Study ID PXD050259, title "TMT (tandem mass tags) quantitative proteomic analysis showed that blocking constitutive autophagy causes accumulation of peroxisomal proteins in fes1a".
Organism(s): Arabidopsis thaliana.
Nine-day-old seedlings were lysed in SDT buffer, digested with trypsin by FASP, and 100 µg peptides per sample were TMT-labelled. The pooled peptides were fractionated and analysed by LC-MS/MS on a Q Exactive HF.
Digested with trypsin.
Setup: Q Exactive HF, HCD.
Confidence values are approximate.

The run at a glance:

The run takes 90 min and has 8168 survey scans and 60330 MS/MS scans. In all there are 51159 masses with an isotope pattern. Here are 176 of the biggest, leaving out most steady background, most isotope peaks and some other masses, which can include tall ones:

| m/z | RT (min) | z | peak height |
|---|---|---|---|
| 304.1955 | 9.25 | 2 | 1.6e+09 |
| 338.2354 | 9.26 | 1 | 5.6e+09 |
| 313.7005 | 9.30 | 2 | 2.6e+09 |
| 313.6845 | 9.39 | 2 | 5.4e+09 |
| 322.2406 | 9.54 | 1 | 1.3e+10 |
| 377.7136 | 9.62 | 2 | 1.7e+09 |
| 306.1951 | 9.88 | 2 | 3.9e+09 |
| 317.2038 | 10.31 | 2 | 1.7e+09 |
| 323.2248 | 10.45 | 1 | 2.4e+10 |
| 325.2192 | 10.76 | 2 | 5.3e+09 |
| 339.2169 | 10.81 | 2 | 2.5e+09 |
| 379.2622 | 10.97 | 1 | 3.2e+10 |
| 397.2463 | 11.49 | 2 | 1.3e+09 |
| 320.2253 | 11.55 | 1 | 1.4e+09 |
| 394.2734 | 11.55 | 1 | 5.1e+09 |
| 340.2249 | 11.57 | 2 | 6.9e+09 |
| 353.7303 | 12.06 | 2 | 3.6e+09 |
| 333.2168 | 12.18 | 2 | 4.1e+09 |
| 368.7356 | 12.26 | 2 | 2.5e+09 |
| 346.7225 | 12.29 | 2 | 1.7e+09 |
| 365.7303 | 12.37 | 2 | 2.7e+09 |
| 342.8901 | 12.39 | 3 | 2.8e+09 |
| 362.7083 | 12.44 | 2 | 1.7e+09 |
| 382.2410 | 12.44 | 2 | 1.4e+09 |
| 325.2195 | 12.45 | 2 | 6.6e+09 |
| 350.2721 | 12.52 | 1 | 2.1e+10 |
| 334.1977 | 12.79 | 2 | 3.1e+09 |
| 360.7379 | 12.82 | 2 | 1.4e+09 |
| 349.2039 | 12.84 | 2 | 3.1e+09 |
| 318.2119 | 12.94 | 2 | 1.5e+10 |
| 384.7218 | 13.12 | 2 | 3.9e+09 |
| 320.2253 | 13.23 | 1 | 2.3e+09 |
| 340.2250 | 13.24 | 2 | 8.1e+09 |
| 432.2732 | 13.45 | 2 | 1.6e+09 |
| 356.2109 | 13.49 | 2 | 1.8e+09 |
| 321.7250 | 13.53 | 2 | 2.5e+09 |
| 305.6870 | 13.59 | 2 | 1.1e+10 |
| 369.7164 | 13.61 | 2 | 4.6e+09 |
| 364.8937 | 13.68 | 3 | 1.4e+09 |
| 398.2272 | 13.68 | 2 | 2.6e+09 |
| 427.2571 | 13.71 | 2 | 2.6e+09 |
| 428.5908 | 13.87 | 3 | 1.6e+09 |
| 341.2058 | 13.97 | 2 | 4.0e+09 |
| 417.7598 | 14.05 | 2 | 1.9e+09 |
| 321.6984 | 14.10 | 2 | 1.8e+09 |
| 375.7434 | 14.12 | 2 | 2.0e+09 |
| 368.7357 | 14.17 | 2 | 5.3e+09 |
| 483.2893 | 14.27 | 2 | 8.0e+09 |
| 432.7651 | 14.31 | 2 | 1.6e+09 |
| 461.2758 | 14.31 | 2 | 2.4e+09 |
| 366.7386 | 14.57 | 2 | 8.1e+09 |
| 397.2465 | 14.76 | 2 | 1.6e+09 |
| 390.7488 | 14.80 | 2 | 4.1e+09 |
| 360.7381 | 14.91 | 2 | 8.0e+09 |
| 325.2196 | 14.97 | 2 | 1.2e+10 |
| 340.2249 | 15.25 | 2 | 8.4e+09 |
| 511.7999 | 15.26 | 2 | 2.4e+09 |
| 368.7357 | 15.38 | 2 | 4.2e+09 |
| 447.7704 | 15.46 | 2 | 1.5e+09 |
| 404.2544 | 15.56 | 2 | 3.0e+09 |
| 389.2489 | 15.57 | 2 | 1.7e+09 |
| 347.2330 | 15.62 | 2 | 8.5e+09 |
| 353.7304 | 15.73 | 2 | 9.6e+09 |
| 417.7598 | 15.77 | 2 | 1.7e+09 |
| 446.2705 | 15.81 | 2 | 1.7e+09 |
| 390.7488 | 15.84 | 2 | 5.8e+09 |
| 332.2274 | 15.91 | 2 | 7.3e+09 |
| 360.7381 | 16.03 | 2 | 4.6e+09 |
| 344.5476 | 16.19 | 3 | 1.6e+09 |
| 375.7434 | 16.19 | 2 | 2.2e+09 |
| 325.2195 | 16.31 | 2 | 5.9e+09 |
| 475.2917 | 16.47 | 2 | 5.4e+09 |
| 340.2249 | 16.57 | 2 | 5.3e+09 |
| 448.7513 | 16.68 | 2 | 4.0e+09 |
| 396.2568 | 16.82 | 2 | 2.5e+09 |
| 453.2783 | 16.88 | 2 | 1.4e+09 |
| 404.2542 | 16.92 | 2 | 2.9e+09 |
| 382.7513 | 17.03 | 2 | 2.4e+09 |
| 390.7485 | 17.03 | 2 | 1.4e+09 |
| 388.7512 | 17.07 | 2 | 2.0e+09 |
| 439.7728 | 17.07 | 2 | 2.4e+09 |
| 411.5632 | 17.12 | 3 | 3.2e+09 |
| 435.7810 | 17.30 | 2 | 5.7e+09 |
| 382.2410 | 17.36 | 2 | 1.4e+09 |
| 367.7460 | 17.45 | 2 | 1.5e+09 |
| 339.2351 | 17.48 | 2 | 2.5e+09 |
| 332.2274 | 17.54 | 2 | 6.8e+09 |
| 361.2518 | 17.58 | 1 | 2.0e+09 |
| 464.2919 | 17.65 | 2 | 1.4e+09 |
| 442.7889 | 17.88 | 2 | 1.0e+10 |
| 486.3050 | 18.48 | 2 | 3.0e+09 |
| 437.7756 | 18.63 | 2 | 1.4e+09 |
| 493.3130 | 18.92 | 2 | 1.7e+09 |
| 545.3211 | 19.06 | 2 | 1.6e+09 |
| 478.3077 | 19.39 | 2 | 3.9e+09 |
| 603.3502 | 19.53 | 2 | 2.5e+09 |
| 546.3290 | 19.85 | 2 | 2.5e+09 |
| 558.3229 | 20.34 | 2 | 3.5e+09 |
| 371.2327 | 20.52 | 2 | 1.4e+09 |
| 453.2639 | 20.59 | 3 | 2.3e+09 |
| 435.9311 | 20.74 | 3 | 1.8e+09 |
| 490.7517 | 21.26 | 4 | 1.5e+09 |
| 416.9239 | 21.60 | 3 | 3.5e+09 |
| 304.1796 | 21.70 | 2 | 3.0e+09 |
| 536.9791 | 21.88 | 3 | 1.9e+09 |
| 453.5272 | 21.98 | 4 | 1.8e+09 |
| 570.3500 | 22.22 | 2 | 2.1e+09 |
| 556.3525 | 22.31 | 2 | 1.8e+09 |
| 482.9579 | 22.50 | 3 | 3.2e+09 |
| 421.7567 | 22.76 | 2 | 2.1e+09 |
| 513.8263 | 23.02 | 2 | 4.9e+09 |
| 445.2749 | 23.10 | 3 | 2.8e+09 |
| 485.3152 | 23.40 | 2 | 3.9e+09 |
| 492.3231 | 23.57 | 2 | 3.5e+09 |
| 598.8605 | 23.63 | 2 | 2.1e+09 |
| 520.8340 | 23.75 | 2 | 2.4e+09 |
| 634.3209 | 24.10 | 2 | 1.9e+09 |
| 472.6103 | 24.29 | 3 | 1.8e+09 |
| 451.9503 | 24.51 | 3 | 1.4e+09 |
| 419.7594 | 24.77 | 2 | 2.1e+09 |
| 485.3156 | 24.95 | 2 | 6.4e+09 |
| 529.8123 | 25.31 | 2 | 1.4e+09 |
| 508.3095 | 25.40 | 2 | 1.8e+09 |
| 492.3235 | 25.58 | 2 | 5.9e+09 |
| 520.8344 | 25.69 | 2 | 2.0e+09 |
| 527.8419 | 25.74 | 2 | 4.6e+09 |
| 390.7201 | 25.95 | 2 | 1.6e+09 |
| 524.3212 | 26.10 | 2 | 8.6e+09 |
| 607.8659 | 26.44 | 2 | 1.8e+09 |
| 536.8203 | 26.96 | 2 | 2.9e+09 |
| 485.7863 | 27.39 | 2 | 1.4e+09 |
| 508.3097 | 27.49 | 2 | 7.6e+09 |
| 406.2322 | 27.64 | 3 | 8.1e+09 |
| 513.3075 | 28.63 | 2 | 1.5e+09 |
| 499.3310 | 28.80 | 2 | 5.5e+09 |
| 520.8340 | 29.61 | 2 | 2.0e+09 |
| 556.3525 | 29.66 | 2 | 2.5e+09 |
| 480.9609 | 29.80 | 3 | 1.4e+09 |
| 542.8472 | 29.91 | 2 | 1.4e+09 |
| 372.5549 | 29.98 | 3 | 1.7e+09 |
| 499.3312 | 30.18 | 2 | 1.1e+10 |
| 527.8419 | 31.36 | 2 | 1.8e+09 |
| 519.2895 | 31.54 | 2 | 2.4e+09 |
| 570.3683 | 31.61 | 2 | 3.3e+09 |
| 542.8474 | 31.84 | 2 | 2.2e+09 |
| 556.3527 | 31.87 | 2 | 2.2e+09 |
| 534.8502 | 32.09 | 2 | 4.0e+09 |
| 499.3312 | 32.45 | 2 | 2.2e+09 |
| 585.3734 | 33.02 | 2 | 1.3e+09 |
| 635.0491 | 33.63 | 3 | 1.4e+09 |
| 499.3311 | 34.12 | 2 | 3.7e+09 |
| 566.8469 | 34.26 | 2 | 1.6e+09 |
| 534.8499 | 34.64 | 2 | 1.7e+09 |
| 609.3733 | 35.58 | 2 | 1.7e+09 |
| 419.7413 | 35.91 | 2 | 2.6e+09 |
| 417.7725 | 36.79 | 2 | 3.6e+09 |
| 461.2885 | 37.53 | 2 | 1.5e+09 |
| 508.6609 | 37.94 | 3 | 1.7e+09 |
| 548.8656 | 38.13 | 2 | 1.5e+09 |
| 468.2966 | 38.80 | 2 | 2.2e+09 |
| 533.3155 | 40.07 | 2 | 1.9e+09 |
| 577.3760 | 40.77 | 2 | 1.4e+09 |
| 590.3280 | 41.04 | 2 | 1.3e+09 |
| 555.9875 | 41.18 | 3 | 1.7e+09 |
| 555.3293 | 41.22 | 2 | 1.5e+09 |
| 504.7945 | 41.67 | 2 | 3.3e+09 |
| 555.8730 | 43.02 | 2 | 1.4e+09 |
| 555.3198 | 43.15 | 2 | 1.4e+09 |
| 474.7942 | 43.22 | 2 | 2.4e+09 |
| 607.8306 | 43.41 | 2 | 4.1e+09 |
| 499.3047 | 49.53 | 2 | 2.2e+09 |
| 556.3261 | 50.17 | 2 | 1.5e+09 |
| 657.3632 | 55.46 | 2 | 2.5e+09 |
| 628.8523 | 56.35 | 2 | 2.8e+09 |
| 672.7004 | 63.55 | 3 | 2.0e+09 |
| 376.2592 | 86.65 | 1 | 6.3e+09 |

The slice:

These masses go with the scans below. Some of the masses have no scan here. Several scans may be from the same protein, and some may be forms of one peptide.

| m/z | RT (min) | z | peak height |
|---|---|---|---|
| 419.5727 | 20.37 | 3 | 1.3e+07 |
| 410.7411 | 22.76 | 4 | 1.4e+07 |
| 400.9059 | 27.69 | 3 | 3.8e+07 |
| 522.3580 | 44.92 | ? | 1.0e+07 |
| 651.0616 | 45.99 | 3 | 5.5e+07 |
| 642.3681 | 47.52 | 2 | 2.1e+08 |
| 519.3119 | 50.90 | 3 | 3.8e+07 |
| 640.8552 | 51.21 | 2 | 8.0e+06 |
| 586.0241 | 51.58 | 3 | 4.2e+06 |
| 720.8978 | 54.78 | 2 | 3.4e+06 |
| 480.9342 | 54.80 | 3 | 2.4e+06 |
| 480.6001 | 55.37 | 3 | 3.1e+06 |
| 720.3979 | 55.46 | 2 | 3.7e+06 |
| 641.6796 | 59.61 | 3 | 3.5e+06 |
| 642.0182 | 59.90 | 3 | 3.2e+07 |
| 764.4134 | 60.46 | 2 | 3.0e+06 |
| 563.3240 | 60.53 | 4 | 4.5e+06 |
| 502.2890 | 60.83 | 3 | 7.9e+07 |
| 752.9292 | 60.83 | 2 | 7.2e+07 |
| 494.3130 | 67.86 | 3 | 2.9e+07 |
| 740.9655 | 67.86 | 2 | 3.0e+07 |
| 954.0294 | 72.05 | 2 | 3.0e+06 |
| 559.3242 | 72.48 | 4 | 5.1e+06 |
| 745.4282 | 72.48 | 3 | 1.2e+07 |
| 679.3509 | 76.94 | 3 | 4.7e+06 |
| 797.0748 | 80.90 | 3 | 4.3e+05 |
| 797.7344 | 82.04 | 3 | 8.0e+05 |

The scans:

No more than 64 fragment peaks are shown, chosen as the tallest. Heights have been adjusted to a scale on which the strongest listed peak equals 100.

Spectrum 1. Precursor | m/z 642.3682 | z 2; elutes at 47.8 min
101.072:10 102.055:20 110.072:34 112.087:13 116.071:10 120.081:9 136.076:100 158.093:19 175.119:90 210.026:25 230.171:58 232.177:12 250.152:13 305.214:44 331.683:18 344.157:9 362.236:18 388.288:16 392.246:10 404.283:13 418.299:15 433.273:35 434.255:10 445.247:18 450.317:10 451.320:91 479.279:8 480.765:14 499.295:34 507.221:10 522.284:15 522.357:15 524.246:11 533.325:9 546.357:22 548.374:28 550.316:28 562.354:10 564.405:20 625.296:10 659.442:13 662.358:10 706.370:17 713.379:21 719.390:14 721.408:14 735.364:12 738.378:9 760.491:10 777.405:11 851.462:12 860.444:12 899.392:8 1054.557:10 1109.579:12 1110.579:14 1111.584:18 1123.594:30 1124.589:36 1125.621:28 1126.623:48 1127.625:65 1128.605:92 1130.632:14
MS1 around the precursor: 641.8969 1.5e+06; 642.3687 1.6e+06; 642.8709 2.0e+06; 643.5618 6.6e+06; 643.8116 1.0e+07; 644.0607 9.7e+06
Matched peaks: 101.072 is Imm-Q, 102.055 is Imm-E, 112.087 is Imm-R-17, 136.076 is Imm-Y, 158.093 is y1-17, 175.119 is y1, 305.214 is whole tag, 344.157 is y3-17, 433.273 is b1, 507.221 is y4-17, 524.246 is y4, 546.357 is b2, 625.296 is y5, 659.442 is b3, 738.378 is y6, 760.491 is b4, 851.462 is y7
Putative peptide: (+304.21)-QILTYGER
Probability: 0.99

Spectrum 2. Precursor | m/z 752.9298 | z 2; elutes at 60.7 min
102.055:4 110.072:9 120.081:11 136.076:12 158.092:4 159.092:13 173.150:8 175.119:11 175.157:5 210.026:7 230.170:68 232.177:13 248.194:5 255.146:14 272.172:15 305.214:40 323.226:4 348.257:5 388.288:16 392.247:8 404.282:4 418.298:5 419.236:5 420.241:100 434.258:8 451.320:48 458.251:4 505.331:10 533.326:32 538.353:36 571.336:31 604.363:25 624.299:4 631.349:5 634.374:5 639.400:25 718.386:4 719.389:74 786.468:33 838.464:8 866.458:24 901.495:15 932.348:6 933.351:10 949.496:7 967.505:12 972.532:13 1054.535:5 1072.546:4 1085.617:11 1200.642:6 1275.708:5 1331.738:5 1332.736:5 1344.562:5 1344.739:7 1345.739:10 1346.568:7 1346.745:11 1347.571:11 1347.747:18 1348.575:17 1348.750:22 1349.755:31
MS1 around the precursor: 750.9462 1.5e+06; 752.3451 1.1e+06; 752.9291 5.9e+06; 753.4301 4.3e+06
Matched peaks: 120.081 is Imm-F, 305.214 is whole tag, 392.247 is a1, 420.241 is b1, 451.320 is y1, 505.331 is a2, 533.326 is b2, 538.353 is y2, 604.363 is b3, 639.400 is y3, 719.389 is b4, 786.468 is y4, 838.464 is a5, 866.458 is b5, 901.495 is y5, 949.496 is b6-18, 967.505 is b6, 972.532 is y6, 1054.535 is b7, 1085.617 is y7
Putative peptide: (+304.21)-DIADFTSK(+304.21)
Probability: 0.99

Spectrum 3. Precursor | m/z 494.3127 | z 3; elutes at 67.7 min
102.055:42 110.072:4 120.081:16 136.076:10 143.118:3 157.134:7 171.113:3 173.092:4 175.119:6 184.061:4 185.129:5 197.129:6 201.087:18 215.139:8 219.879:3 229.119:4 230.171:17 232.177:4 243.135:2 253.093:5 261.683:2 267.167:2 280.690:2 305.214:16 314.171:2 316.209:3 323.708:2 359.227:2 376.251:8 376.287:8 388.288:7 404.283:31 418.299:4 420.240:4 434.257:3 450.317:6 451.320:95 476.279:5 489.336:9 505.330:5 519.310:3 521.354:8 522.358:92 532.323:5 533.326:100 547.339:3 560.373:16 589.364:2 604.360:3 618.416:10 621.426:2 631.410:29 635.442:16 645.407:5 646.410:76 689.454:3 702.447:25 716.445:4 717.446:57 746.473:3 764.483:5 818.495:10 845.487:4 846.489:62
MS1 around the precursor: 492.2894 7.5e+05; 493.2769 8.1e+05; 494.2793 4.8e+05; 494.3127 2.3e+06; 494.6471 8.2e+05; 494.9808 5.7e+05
Matched peaks: 102.055 is Imm-E, 157.134 is int. IA-28, 173.092 is int. AE-28, 185.129 is int. IA, 201.087 is int. AE, 215.139 is int. EI-28, 243.135 is int. EI, 261.683 is y2^2, 305.214 is whole tag, 314.171 is int. EIA, 376.287 is a1, 404.283 is b1, 451.320 is y1, 505.330 is a2, 522.358 is y2, 533.326 is b2, 618.416 is a3, 635.442 is y3, 646.410 is b3, 689.454 is a4, 717.446 is b4, 746.473 is y4-18, 764.483 is y4, 818.495 is y5-17, 846.489 is b5
Putative peptide: (+304.21)-VEIAELAK(+304.21)
Probability: 0.99

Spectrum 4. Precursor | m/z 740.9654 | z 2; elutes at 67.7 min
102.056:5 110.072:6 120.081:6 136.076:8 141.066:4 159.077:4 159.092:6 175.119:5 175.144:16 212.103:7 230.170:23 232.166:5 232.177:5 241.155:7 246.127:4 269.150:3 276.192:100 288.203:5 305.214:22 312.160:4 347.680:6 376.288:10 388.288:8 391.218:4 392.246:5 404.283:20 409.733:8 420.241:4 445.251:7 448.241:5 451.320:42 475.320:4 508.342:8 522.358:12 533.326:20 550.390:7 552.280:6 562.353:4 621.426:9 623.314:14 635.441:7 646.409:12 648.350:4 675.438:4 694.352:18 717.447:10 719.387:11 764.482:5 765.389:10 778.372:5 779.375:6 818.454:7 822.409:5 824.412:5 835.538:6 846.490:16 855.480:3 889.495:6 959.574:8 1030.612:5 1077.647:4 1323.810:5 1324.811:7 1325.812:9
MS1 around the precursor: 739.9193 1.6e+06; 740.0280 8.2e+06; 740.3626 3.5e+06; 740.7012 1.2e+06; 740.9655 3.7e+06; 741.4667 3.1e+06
The same neutral mass as scan 3, at another charge and at about the same time. Recurring here: scan 3's b2, b3, b4, b5, y1, y2, y3 and y4.
Matched peaks: 102.056 is Imm-E, 305.214 is whole tag, 376.288 is a1, 404.283 is b1, 451.320 is y1, 522.358 is y2, 533.326 is b2, 635.441 is y3, 646.409 is b3, 717.447 is b4, 764.482 is y4, 846.490 is b5, 959.574 is b6, 1030.612 is b7, 1077.647 is y7
Putative peptide: (+304.21)-VEIAELAK(+304.21)
Probability: 0.99

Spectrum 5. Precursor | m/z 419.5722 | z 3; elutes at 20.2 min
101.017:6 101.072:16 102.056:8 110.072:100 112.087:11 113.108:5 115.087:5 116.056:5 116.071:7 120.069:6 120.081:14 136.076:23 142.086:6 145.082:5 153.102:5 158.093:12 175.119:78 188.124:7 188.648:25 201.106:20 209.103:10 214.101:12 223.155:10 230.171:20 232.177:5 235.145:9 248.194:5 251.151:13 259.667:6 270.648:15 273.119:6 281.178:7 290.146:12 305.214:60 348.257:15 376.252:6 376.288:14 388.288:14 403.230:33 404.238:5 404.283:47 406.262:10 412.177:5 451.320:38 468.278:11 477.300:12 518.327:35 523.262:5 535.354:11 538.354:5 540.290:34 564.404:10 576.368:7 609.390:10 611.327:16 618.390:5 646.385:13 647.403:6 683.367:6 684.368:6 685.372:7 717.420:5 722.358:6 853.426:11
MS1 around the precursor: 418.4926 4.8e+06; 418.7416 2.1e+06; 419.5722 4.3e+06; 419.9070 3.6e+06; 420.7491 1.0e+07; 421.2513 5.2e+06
Matched peaks: 101.072 is Imm-Q, 110.072 is Imm-H, 112.087 is Imm-R-17, 158.093 is y1-17, 175.119 is y1, 209.103 is int. AH, 223.155 is int. HL-28, 251.151 is int. HL, 270.648 is y4^2, 273.119 is y2-17, 290.146 is y2, 305.214 is whole tag, 376.288 is a1, 403.230 is y3, 404.283 is b1, 518.327 is b2, 523.262 is y4-17, 540.290 is y4, 611.327 is y5, 618.390 is a3, 646.385 is b3, 717.420 is b4, 722.358 is y6-17, 853.426 is y7
Putative peptide: (+304.21)-VNQAHLDR
Probability: 0.99

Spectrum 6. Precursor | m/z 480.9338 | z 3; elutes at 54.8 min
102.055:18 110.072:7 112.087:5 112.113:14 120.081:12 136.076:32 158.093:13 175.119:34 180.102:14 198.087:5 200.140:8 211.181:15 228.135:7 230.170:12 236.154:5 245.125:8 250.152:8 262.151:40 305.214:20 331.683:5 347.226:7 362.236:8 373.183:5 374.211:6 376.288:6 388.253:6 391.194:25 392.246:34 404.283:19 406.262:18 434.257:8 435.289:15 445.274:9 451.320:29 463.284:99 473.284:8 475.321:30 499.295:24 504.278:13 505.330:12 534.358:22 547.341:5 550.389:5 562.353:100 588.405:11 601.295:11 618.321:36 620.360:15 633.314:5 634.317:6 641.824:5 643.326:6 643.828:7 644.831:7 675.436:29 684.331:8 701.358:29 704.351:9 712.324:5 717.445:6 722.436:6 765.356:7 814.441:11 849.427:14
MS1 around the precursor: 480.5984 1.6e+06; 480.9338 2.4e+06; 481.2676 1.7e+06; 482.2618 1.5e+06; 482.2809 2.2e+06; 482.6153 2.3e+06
Matched peaks: 102.055 is Imm-E, 112.087 is Imm-R-17, 158.093 is y1-17, 175.119 is y1, 200.140 is int. NL-28, 228.135 is int. NL, 245.125 is y2-17, 262.151 is y2, 305.214 is whole tag, 373.183 is y3-18, 391.194 is y3, 392.246 is b1, 435.289 is a2, 445.274 is b2-18, 463.284 is b2, 504.278 is y4, 534.358 is a3, 562.353 is b3, 601.295 is y5-17, 618.321 is y5, 675.436 is b4, 701.358 is y6-64, 765.356 is y6, 814.441 is y7-64
Putative peptide: (+304.21)-SAVLM(+15.99)NLESR selected as M+1
Probability: 0.99

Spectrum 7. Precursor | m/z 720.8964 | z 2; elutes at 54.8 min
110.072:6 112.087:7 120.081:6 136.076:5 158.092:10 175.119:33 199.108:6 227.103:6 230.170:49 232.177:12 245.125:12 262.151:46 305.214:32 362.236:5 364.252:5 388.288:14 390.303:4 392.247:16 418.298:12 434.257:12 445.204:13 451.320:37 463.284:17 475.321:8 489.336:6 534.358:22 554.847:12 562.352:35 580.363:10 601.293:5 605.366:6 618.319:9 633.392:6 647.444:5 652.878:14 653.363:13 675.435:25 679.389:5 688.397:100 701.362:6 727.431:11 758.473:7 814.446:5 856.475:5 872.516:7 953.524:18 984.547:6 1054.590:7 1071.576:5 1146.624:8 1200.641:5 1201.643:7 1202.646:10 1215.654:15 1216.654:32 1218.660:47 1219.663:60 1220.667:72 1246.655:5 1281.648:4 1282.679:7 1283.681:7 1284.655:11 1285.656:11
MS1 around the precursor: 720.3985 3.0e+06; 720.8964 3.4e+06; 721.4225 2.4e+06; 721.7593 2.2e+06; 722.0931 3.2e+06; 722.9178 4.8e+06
Matched peaks: 112.087 is Imm-R-17, 158.092 is y1-17, 175.119 is y1, 245.125 is y2-17, 262.151 is y2, 305.214 is whole tag, 364.252 is a1, 392.247 is b1, 463.284 is b2, 534.358 is a3, 562.352 is b3, 601.293 is y5-17, 618.319 is y5, 647.444 is a4, 675.435 is b4, 688.397 is prec-64^2, 701.362 is y6-64, 758.473 is b5-64, 814.446 is y7-64, 872.516 is b6-64, 984.547 is y9-64
Putative peptide: (+304.21)-SAVLM(+15.99)NLESR selected as M+1
Probability: 0.99

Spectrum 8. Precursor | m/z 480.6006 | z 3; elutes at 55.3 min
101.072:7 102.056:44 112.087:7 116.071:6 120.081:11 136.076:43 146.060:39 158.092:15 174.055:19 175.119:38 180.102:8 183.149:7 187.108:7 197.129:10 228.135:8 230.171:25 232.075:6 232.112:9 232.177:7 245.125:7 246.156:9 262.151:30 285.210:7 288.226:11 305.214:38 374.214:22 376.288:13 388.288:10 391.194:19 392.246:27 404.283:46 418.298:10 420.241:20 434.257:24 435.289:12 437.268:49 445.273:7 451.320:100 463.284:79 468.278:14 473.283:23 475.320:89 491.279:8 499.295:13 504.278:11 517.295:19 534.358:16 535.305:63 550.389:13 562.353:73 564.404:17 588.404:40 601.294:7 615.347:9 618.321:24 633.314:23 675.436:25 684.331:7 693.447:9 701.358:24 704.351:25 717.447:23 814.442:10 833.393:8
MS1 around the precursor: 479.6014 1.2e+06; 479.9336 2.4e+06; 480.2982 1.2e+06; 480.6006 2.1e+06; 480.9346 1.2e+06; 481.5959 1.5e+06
Matched peaks: 102.056 is Imm-E, 112.087 is Imm-R-17, 158.092 is y1-17, 175.119 is y1, 245.125 is y2-17, 262.151 is y2, 305.214 is whole tag, 391.194 is y3, 392.246 is b1, 435.289 is a2, 445.273 is b2-18, 463.284 is b2, 504.278 is y4, 534.358 is a3, 562.353 is b3, 601.294 is y5-17, 618.321 is y5, 675.436 is b4, 701.358 is y6-64, 814.442 is y7-64
Putative peptide: (+304.21)-SAVLM(+15.99)NLESR
Probability: 0.99

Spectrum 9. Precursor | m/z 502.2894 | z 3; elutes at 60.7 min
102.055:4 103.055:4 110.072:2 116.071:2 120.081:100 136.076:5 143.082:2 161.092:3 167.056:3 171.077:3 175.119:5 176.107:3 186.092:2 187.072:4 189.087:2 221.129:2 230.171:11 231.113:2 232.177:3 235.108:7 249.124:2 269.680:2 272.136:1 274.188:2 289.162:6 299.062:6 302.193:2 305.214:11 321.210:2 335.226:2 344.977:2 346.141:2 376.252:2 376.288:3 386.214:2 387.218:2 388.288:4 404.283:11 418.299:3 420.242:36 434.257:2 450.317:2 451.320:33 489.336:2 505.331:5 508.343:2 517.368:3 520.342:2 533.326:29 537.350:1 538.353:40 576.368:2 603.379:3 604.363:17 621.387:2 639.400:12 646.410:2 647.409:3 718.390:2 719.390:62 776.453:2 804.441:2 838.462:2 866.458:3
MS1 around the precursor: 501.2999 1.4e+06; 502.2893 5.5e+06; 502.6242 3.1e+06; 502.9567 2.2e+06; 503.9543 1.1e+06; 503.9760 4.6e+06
Same neutral mass as scan 2, at another charge and at about the same time. Shared peaks include scan 2's b1, b2, b3, b4, b5, y1, y2 and y3.
Matched peaks: 120.081 is Imm-F, 161.092 is int. TS-28, 171.077 is int. TS-18, 187.072 is int. AD, 189.087 is int. TS, 221.129 is int. FT-28, 231.113 is int. FT-18, 249.124 is int. FT, 269.680 is y2^2, 305.214 is whole tag, 420.242 is b1, 451.320 is y1, 505.331 is a2, 520.342 is y2-18, 533.326 is b2, 538.353 is y2, 576.368 is a3, 604.363 is b3, 621.387 is y3-18, 639.400 is y3, 719.390 is b4, 838.462 is a5, 866.458 is b5
Putative peptide: (+304.21)-DIADFTSK(+304.21)
Probability: 0.99

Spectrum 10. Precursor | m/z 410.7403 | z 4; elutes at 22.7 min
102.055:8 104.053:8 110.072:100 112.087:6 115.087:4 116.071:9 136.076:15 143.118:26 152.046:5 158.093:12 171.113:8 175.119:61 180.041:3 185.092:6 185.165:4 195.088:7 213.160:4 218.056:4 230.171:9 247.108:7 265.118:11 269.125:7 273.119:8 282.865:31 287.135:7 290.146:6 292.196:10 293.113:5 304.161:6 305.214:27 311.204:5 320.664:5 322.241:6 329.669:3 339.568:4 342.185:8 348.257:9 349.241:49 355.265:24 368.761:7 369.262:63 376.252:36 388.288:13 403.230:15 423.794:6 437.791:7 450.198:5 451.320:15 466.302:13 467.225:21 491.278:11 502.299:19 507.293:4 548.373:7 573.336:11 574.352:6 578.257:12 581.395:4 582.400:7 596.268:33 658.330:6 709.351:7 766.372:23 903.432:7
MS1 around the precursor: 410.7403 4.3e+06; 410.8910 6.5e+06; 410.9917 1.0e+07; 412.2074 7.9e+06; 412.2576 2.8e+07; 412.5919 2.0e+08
Matched peaks: 102.055 is Imm-E, 110.072 is Imm-H, 112.087 is Imm-R-17, 136.076 is Imm-Y, 143.118 is int. GI-28, 158.093 is y1-17, 171.113 is int. GI, 175.119 is y1, 195.088 is int. HG, 265.118 is int. EY-28, 287.135 is y2-17, 292.196 is b2^3, 293.113 is int. EY, 304.161 is y2, 305.214 is whole tag, 311.204 is b3^3, 369.262 is b1^2, 437.791 is b2^2, 450.198 is y3-17, 466.302 is b3^2, 467.225 is y3, 578.257 is y4-18, 596.268 is y4, 709.351 is y5, 766.372 is y6, 903.432 is y7
Putative peptide: (+304.21)-K(+304.21)HGIEYER
Probability: 0.99

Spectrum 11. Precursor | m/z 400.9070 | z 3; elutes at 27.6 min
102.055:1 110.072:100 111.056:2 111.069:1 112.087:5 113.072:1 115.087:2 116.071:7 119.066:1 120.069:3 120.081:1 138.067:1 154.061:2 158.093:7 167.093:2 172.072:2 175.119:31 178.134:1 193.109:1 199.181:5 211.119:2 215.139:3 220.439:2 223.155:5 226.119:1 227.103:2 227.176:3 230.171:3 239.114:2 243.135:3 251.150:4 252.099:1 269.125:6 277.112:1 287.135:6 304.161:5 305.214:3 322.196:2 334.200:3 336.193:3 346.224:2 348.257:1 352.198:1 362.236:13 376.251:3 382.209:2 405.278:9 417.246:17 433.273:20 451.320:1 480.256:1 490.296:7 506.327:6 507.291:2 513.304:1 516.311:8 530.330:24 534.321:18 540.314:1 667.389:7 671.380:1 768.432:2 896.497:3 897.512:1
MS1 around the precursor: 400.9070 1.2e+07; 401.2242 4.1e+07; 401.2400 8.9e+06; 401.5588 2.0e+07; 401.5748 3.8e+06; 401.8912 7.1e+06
Matched peaks: 102.055 is Imm-E, 110.072 is Imm-H, 112.087 is Imm-R-17, 158.093 is y1-17, 175.119 is y1, 199.181 is int. LL-28, 211.119 is int. TH-28, 215.139 is int. LE-28, 223.155 is int. HL-28, 227.176 is int. LL, 239.114 is int. TH, 243.135 is int. LE, 251.150 is int. HL, 287.135 is y2-17, 304.161 is y2, 305.214 is whole tag, 334.200 is y5^2, 336.193 is b4^2, 352.198 is int. THL, 362.236 is b1, 405.278 is a2, 417.246 is y3, 433.273 is b2, 506.327 is a3, 513.304 is y4-17, 516.311 is b3-18, 530.330 is y4, 534.321 is b3, 667.389 is y5, 671.380 is b4, 768.432 is y6
Putative peptide: (+304.21)-GATHLLER
Probability: 0.99

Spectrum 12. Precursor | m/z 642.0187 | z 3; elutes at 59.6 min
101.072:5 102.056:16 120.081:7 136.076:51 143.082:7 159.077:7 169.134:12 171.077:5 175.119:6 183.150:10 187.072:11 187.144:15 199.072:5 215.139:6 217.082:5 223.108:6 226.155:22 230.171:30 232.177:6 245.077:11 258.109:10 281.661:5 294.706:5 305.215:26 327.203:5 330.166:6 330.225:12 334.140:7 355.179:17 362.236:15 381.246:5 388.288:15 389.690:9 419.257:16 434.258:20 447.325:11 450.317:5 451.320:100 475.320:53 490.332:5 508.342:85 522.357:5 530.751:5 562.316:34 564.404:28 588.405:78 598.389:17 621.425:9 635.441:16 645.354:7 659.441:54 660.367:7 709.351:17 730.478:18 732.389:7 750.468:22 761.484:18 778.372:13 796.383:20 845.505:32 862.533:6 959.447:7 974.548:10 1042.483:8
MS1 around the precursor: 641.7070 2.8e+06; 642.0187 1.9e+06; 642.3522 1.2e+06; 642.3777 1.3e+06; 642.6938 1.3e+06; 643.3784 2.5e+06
Matched peaks: 101.072 is Imm-Q, 102.056 is Imm-E, 136.076 is Imm-Y, 305.215 is whole tag, 330.166 is int. TID, 434.258 is b1, 451.320 is y1, 562.316 is b2, 564.404 is y2, 635.441 is y3, 645.354 is b3-64, 709.351 is b3, 732.389 is b4-64, 750.468 is y4, 778.372 is b4-18, 796.383 is b4, 959.447 is b5, 1042.483 is b6-18
Putative peptide: (+304.21)-EQM(+15.99)SYTIDALK(+304.21) selected as M+1
Probability: 0.99

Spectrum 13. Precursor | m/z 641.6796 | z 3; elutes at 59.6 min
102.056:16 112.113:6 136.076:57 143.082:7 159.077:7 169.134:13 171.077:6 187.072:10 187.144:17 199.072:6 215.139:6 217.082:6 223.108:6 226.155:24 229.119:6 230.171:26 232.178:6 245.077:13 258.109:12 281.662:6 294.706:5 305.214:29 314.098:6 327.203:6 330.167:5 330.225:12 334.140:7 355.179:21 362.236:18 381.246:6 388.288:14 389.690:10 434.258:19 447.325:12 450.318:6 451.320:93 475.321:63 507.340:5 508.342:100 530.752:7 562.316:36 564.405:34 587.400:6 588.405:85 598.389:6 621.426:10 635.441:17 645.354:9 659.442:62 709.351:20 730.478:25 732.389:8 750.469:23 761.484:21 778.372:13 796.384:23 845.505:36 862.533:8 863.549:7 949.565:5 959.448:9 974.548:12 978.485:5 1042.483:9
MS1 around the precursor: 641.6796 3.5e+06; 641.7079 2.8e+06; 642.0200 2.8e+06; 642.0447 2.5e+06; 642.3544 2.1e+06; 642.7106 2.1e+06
Matched peaks: 102.056 is Imm-E, 136.076 is Imm-Y, 305.214 is whole tag, 330.167 is int. TID, 434.258 is b1, 451.320 is y1, 562.316 is b2, 564.405 is y2, 635.441 is y3, 645.354 is b3-64, 709.351 is b3, 732.389 is b4-64, 750.469 is y4, 778.372 is b4-18, 796.384 is b4, 863.549 is y5, 959.448 is b5, 1042.483 is b6-18
Putative peptide: (+304.21)-EQM(+15.99)SYTIDALK(+304.21)
Probability: 0.90

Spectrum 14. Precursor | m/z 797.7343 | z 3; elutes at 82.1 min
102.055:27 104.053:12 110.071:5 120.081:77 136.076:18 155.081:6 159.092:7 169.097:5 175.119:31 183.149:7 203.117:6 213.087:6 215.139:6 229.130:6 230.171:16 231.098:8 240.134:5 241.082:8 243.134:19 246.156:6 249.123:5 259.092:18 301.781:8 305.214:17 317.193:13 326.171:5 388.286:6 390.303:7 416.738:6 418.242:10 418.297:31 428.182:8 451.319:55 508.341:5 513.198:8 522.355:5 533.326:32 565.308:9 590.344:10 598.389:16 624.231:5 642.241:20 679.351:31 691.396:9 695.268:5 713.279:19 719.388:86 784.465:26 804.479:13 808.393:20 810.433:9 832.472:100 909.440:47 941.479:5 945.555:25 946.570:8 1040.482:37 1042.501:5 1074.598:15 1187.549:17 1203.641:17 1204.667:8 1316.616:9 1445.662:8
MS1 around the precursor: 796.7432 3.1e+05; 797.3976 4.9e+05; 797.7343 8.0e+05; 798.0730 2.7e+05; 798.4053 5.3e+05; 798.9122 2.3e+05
Matched peaks: 102.055 is Imm-E, 104.053 is Imm-M, 120.081 is Imm-F, 175.119 is y1, 213.087 is int. TE-18, 215.139 is int. EL-28, 229.130 is y2-17, 231.098 is int. TE, 241.082 is int. EE-18, 243.134 is int. EL, 246.156 is y2, 249.123 is int. FT, 259.092 is int. EE, 305.214 is whole tag, 317.193 is y3, 390.303 is a1, 418.242 is y4, 418.297 is b1, 533.326 is b2, 565.308 is y5, 590.344 is b3, 679.351 is y6, 691.396 is a4, 719.388 is b4, 804.479 is a5, 808.393 is y7, 832.472 is b5, 909.440 is y8, 945.555 is b6, 1040.482 is y9, 1074.598 is b7, 1187.549 is y10, 1203.641 is b8
Putative peptide: (+304.21)-LN(+0.98)GELLEEFMTENFTAAR selected as M+1
Probability: 0.90

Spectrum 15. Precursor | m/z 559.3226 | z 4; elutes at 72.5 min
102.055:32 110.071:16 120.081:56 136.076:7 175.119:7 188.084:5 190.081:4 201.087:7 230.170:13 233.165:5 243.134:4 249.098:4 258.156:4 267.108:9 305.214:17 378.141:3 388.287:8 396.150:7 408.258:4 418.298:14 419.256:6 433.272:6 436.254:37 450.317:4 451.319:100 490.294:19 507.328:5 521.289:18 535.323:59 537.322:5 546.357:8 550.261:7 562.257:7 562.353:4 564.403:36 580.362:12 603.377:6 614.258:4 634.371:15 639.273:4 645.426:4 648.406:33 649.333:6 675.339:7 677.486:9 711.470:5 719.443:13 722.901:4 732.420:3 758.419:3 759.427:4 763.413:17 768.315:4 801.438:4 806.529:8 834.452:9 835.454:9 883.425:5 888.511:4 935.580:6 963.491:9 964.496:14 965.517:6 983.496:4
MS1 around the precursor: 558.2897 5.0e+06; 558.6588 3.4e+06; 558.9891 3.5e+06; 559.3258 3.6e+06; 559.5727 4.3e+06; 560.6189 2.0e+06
Matched peaks: 102.055 is Imm-E, 110.071 is Imm-H, 243.134 is int. EL, 249.098 is int. HE-18, 267.108 is int. HE, 305.214 is whole tag, 378.141 is int. HEE-18, 396.150 is int. HEE, 408.258 is a1, 436.254 is b1, 451.319 is y1, 507.328 is a2, 535.323 is b2, 564.403 is y2, 648.406 is b3, 677.486 is y3, 719.443 is b4, 722.901 is y10^2, 758.419 is y11^2, 806.529 is y4, 935.580 is y5
Putative peptide: (+304.21)-MVLAASGIDHEELLK(+304.21)
Probability: 0.85
Lower-ranked matches: something else (0.15)

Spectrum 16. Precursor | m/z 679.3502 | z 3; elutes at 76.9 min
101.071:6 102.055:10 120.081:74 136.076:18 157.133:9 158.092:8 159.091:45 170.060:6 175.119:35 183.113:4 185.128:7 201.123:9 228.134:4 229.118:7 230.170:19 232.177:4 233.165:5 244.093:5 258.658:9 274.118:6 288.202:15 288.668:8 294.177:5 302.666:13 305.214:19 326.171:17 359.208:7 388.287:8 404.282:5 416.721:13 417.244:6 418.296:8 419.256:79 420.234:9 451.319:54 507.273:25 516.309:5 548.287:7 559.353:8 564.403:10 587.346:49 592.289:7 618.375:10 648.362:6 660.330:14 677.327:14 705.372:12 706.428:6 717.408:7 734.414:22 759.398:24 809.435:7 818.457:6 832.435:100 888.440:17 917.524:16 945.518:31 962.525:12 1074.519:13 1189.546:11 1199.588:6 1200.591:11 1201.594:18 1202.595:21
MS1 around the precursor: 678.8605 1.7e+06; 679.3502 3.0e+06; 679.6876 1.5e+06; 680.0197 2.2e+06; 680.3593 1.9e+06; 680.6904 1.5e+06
Matched peaks: 102.055 is Imm-E, 120.081 is Imm-F, 158.092 is y1-17, 159.091 is Imm-W, 175.119 is y1, 201.123 is int. LD-28, 229.118 is int. LD, 244.093 is int. NE, 288.202 is y2, 305.214 is whole tag, 417.244 is y3, 419.256 is b1, 516.309 is b2, 559.353 is a3, 587.346 is b3, 660.330 is y5, 734.414 is b4, 759.398 is y6, 888.440 is y7, 962.525 is b6, 1074.519 is y8, 1189.546 is y9
Putative peptide: (+304.21)-NPAFLDWEVNEELR
Probability: 0.99

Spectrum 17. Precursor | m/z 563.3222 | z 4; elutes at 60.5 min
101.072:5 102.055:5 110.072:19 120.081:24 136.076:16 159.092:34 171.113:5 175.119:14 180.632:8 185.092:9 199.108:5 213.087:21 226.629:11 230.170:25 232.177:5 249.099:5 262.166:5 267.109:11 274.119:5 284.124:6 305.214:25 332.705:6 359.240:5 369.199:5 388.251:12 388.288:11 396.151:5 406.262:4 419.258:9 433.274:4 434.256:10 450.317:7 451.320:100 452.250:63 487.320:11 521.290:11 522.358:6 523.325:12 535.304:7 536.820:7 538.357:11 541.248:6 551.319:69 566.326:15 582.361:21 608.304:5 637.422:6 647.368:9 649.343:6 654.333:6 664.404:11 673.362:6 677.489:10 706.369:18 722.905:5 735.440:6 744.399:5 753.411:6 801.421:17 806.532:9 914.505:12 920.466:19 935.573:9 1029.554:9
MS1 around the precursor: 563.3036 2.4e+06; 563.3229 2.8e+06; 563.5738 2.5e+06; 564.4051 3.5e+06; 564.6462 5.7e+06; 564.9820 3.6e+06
Compared with scan 15, the neutral mass is about 16.00 Da heavier. Recurring here: that scan's y1, y3, y4, y5 and y10^2. Moved by the same mass: that scan's b1 to 452.250, b2 to 551.319, b3 to 664.404, b4 to 735.440.
Matched peaks: 102.055 is Imm-E, 110.072 is Imm-H, 305.214 is whole tag, 396.151 is int. HEE, 434.256 is y8^3, 451.320 is y1, 452.250 is b1, 487.320 is b2-64, 523.325 is a2, 536.820 is y6^2, 551.319 is b2, 649.343 is b10-18^2, 664.404 is b3, 677.489 is y3, 722.905 is y10^2, 735.440 is b4, 806.532 is y4, 935.573 is y5
Putative peptide: (+304.21)-M(+15.99)VLAASGIDHEELLK(+304.21)
Probability: 0.75
Lower-ranked matches: (+304.21)-M(+15.99)VLAASGVEHEELLK(+304.21) (0.10)

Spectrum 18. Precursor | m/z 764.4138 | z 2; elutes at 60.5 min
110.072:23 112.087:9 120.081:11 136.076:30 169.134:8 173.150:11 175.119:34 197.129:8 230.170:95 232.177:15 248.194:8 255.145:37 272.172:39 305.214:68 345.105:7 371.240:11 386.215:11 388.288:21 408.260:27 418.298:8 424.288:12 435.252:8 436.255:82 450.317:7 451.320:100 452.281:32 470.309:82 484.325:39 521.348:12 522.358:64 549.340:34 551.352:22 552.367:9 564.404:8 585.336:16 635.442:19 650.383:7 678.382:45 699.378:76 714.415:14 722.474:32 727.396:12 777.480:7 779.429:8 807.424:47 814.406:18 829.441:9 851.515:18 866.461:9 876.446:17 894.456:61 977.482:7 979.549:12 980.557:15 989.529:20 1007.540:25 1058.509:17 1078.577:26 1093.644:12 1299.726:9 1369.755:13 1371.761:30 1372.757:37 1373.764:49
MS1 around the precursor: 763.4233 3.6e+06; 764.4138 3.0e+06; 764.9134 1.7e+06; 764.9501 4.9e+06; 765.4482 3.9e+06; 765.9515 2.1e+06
Matched peaks: 112.087 is Imm-R-17, 120.081 is Imm-F, 136.076 is Imm-Y, 175.119 is y1, 255.145 is y2-17, 272.172 is y2, 305.214 is whole tag, 345.105 is int. N(+0.98)ND, 371.240 is y3, 424.288 is a1, 452.281 is b1, 470.309 is y4, 551.352 is b2, 585.336 is y5, 699.378 is y6, 714.415 is b3, 814.406 is y7, 829.441 is b4, 1058.509 is b6
Putative peptide: (+304.21)-FVYN(+0.98)NDVVPR
Probability: 0.98

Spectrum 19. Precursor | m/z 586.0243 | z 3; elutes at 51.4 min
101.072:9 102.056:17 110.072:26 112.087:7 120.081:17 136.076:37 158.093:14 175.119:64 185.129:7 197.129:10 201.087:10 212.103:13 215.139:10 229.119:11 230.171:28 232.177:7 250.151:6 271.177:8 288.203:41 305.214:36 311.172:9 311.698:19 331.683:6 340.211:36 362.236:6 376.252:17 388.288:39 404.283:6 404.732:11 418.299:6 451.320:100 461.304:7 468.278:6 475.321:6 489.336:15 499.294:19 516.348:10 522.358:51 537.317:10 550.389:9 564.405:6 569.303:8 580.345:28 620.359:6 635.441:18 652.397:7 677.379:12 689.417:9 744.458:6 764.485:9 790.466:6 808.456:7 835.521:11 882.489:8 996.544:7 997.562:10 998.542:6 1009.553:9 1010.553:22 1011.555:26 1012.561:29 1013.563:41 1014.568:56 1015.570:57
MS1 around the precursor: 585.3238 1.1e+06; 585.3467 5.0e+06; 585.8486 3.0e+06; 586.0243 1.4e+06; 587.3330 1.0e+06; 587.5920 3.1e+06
Compared with scan 3, the neutral mass is about 275.13 Da heavier. Recurring here: that scan's y1, y2, y3 and y4. Moved by the same mass: scan 3's b2 to 808.456 (b4 here).
Matched peaks: 102.056 is Imm-E, 305.214 is whole tag, 340.211 is b3^2, 404.732 is b4^2, 451.320 is y1, 516.348 is b2-64, 522.358 is y2, 580.345 is b2, 635.441 is y3, 744.458 is b4-64, 764.485 is y4, 808.456 is b4, 835.521 is y5
Putative peptide: M(+15.99)K(+304.21)VEIAELAK(+304.21)
Probability: 0.99

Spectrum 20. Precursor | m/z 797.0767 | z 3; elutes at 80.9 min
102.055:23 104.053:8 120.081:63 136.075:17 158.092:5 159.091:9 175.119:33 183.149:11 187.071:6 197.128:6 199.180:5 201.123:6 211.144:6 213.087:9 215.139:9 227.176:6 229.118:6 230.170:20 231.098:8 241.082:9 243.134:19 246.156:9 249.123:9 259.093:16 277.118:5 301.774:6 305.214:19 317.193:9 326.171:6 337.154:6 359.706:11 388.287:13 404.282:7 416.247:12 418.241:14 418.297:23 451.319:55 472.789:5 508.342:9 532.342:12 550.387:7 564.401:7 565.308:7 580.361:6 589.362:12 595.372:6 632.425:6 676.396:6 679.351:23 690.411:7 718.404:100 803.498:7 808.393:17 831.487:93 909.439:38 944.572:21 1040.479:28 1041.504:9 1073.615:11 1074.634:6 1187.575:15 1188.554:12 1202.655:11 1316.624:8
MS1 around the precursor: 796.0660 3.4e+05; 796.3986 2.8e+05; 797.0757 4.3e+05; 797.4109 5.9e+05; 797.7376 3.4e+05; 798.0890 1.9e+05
Matched peaks: 102.055 is Imm-E, 104.053 is Imm-M, 120.081 is Imm-F, 158.092 is y1-17, 175.119 is y1, 187.071 is int. GE, 199.180 is int. LL-28, 213.087 is int. TE-18, 215.139 is int. EL-28, 227.176 is int. LL, 231.098 is int. TE, 241.082 is int. EE-18, 243.134 is int. EL, 246.156 is y2, 249.123 is int. FT, 259.093 is int. EE, 277.118 is int. EF, 305.214 is whole tag, 317.193 is y3, 418.241 is y4, 418.297 is b1, 532.342 is b2, 565.308 is y5, 589.362 is b3, 679.351 is y6, 690.411 is a4, 718.404 is b4, 803.498 is a5, 808.393 is y7, 831.487 is b5, 909.439 is y8, 944.572 is b6, 1040.479 is y9, 1073.615 is b7, 1202.655 is b8
Putative peptide: (+304.21)-LNGELLEEFMTENFTAAR
Probability: 0.99

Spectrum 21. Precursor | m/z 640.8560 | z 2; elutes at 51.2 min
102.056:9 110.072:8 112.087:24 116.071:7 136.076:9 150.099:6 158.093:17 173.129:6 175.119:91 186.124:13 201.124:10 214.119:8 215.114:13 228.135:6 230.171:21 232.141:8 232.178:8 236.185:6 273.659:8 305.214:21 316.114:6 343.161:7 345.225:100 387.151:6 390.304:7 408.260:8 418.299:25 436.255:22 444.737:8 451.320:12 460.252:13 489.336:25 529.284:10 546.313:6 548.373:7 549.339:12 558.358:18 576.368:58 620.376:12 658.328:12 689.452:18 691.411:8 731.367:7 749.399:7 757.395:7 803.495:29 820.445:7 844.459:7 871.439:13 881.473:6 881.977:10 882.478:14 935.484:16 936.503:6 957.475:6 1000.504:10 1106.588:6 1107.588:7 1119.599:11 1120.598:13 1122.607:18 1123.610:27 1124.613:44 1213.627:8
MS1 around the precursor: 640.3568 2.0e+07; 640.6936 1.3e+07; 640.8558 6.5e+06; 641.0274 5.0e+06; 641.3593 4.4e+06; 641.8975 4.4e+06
Matched peaks: 102.056 is Imm-E, 112.087 is Imm-R-17, 158.093 is y1-17, 175.119 is y1, 215.114 is y2-17, 232.141 is y2, 305.214 is whole tag, 316.114 is int. AED, 345.225 is y3, 387.151 is int. AAED, 408.260 is a1, 436.255 is b1, 460.252 is y4, 549.339 is b2, 620.376 is b3, 691.411 is b4, 731.367 is y7, 844.459 is y8, 935.484 is b6
Putative peptide: (+304.21)-MIAAEDIGR selected as M+1
Probability: 0.99

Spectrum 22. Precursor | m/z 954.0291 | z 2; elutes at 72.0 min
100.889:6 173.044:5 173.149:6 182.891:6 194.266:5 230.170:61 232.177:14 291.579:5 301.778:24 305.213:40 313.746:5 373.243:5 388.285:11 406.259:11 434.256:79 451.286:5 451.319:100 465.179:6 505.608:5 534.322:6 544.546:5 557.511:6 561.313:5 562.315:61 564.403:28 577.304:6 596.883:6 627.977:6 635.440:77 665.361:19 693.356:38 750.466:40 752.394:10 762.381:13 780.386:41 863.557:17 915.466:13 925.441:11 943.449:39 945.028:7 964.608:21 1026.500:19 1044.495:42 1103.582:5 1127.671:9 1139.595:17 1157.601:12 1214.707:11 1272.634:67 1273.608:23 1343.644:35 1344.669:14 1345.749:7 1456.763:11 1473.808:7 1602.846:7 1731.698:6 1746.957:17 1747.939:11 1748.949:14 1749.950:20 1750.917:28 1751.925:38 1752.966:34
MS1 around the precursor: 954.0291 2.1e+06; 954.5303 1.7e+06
Compared with scan 13, the neutral mass is about 15.97 Da lighter. Recurring here: that scan's b1, b2, y1, y2, y3, y4 and y5.
Matched peaks: 305.213 is whole tag, 406.259 is a1, 434.256 is b1, 451.319 is y1, 534.322 is a2, 562.315 is b2, 564.403 is y2, 635.440 is y3, 665.361 is a3, 693.356 is b3, 750.466 is y4, 752.394 is a4, 762.381 is b4-18, 780.386 is b4, 863.557 is y5, 925.441 is b5-18, 943.449 is b5, 945.028 is prec-18^2, 964.608 is y6, 1044.495 is b6, 1127.671 is y7, 1214.707 is y8, 1343.644 is b9, 1345.749 is y9, 1456.763 is y10-17, 1473.808 is y10
Putative peptide: (+304.21)-EQMSYTIDALK(+304.21)
Probability: 0.99

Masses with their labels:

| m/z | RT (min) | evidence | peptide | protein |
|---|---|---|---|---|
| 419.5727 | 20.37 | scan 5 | (+304.21)-VNQAHLDR | MPPalpha1 |
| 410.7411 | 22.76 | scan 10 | (+304.21)-K(+304.21)HGIEYER | hypothetical protein (A0A7G2E0W2) |
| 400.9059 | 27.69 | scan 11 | (+304.21)-GATHLLER | MPPalpha1 (or a close relative) |
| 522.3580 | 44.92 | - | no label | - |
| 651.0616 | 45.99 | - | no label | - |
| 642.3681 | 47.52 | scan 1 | (+304.21)-QILTYGER | MPPalpha1 (or a close relative) |
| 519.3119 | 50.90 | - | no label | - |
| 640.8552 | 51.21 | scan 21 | (+304.21)-MIAAEDIGR selected as M+1 | MPPalpha1 (or a close relative) |
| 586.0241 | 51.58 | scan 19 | M(+15.99)K(+304.21)VEIAELAK(+304.21) | MPPalpha1 |
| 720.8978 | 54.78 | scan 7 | (+304.21)-SAVLM(+15.99)NLESR selected as M+1 | MPPalpha1 |
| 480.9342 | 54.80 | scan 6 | (+304.21)-SAVLM(+15.99)NLESR selected as M+1 | MPPalpha1 |
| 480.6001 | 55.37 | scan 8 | (+304.21)-SAVLM(+15.99)NLESR | MPPalpha1 |
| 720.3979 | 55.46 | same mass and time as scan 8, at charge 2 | (+304.21)-SAVLM(+15.99)NLESR | MPPalpha1 |
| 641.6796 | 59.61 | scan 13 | (+304.21)-EQM(+15.99)SYTIDALK(+304.21) | MPPalpha1 |
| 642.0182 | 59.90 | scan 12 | (+304.21)-EQM(+15.99)SYTIDALK(+304.21) selected as M+1 | MPPalpha1 |
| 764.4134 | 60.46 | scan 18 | (+304.21)-FVYN(+0.98)NDVVPR | hypothetical protein (A0A7G2E0W2) |
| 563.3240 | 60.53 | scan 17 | (+304.21)-M(+15.99)VLAASGIDHEELLK(+304.21) (uncertain) | - |
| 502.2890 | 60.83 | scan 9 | (+304.21)-DIADFTSK(+304.21) | MPPalpha1 (or a close relative) |
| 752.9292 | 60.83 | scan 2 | (+304.21)-DIADFTSK(+304.21) | MPPalpha1 (or a close relative) |
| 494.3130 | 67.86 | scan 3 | (+304.21)-VEIAELAK(+304.21) | MPPalpha1 |
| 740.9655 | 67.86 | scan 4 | (+304.21)-VEIAELAK(+304.21) | MPPalpha1 |
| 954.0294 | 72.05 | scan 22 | (+304.21)-EQMSYTIDALK(+304.21) | MPPalpha1 |
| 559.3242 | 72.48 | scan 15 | (+304.21)-MVLAASGIDHEELLK(+304.21) | - |
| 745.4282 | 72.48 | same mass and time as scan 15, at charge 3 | (+304.21)-MVLAASGIDHEELLK(+304.21) | - |
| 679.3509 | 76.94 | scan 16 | (+304.21)-NPAFLDWEVNEELR | MPPalpha1 (or a close relative) |
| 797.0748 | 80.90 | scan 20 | (+304.21)-LNGELLEEFMTENFTAAR | MPPalpha1 |
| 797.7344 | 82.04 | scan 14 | (+304.21)-LN(+0.98)GELLEEFMTENFTAAR selected as M+1 | MPPalpha1 |

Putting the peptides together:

- Scans 1, 2, 3, 4, 5, 6, 7, 8, 9, 11, 12, 13, 14, 16, 19, 20, 21 and 22: 11 peptides of Probable mitochondrial-processing peptidase subunit alpha-1, mitochondrial (MPPalpha1, Q9ZU25). These scans cover residues 118-125, 157-167, 183-196, 198-207, 240-257, 411-418, 425-451 and 468-475 of its 503 residues. 5 of the peptides could also come from a close relative.
- Scans 10 and 18: 2 peptides of hypothetical protein (AT9943_LOCUS3214, A0A7G2E0W2). These scans cover residues 378-395 of its 516 residues.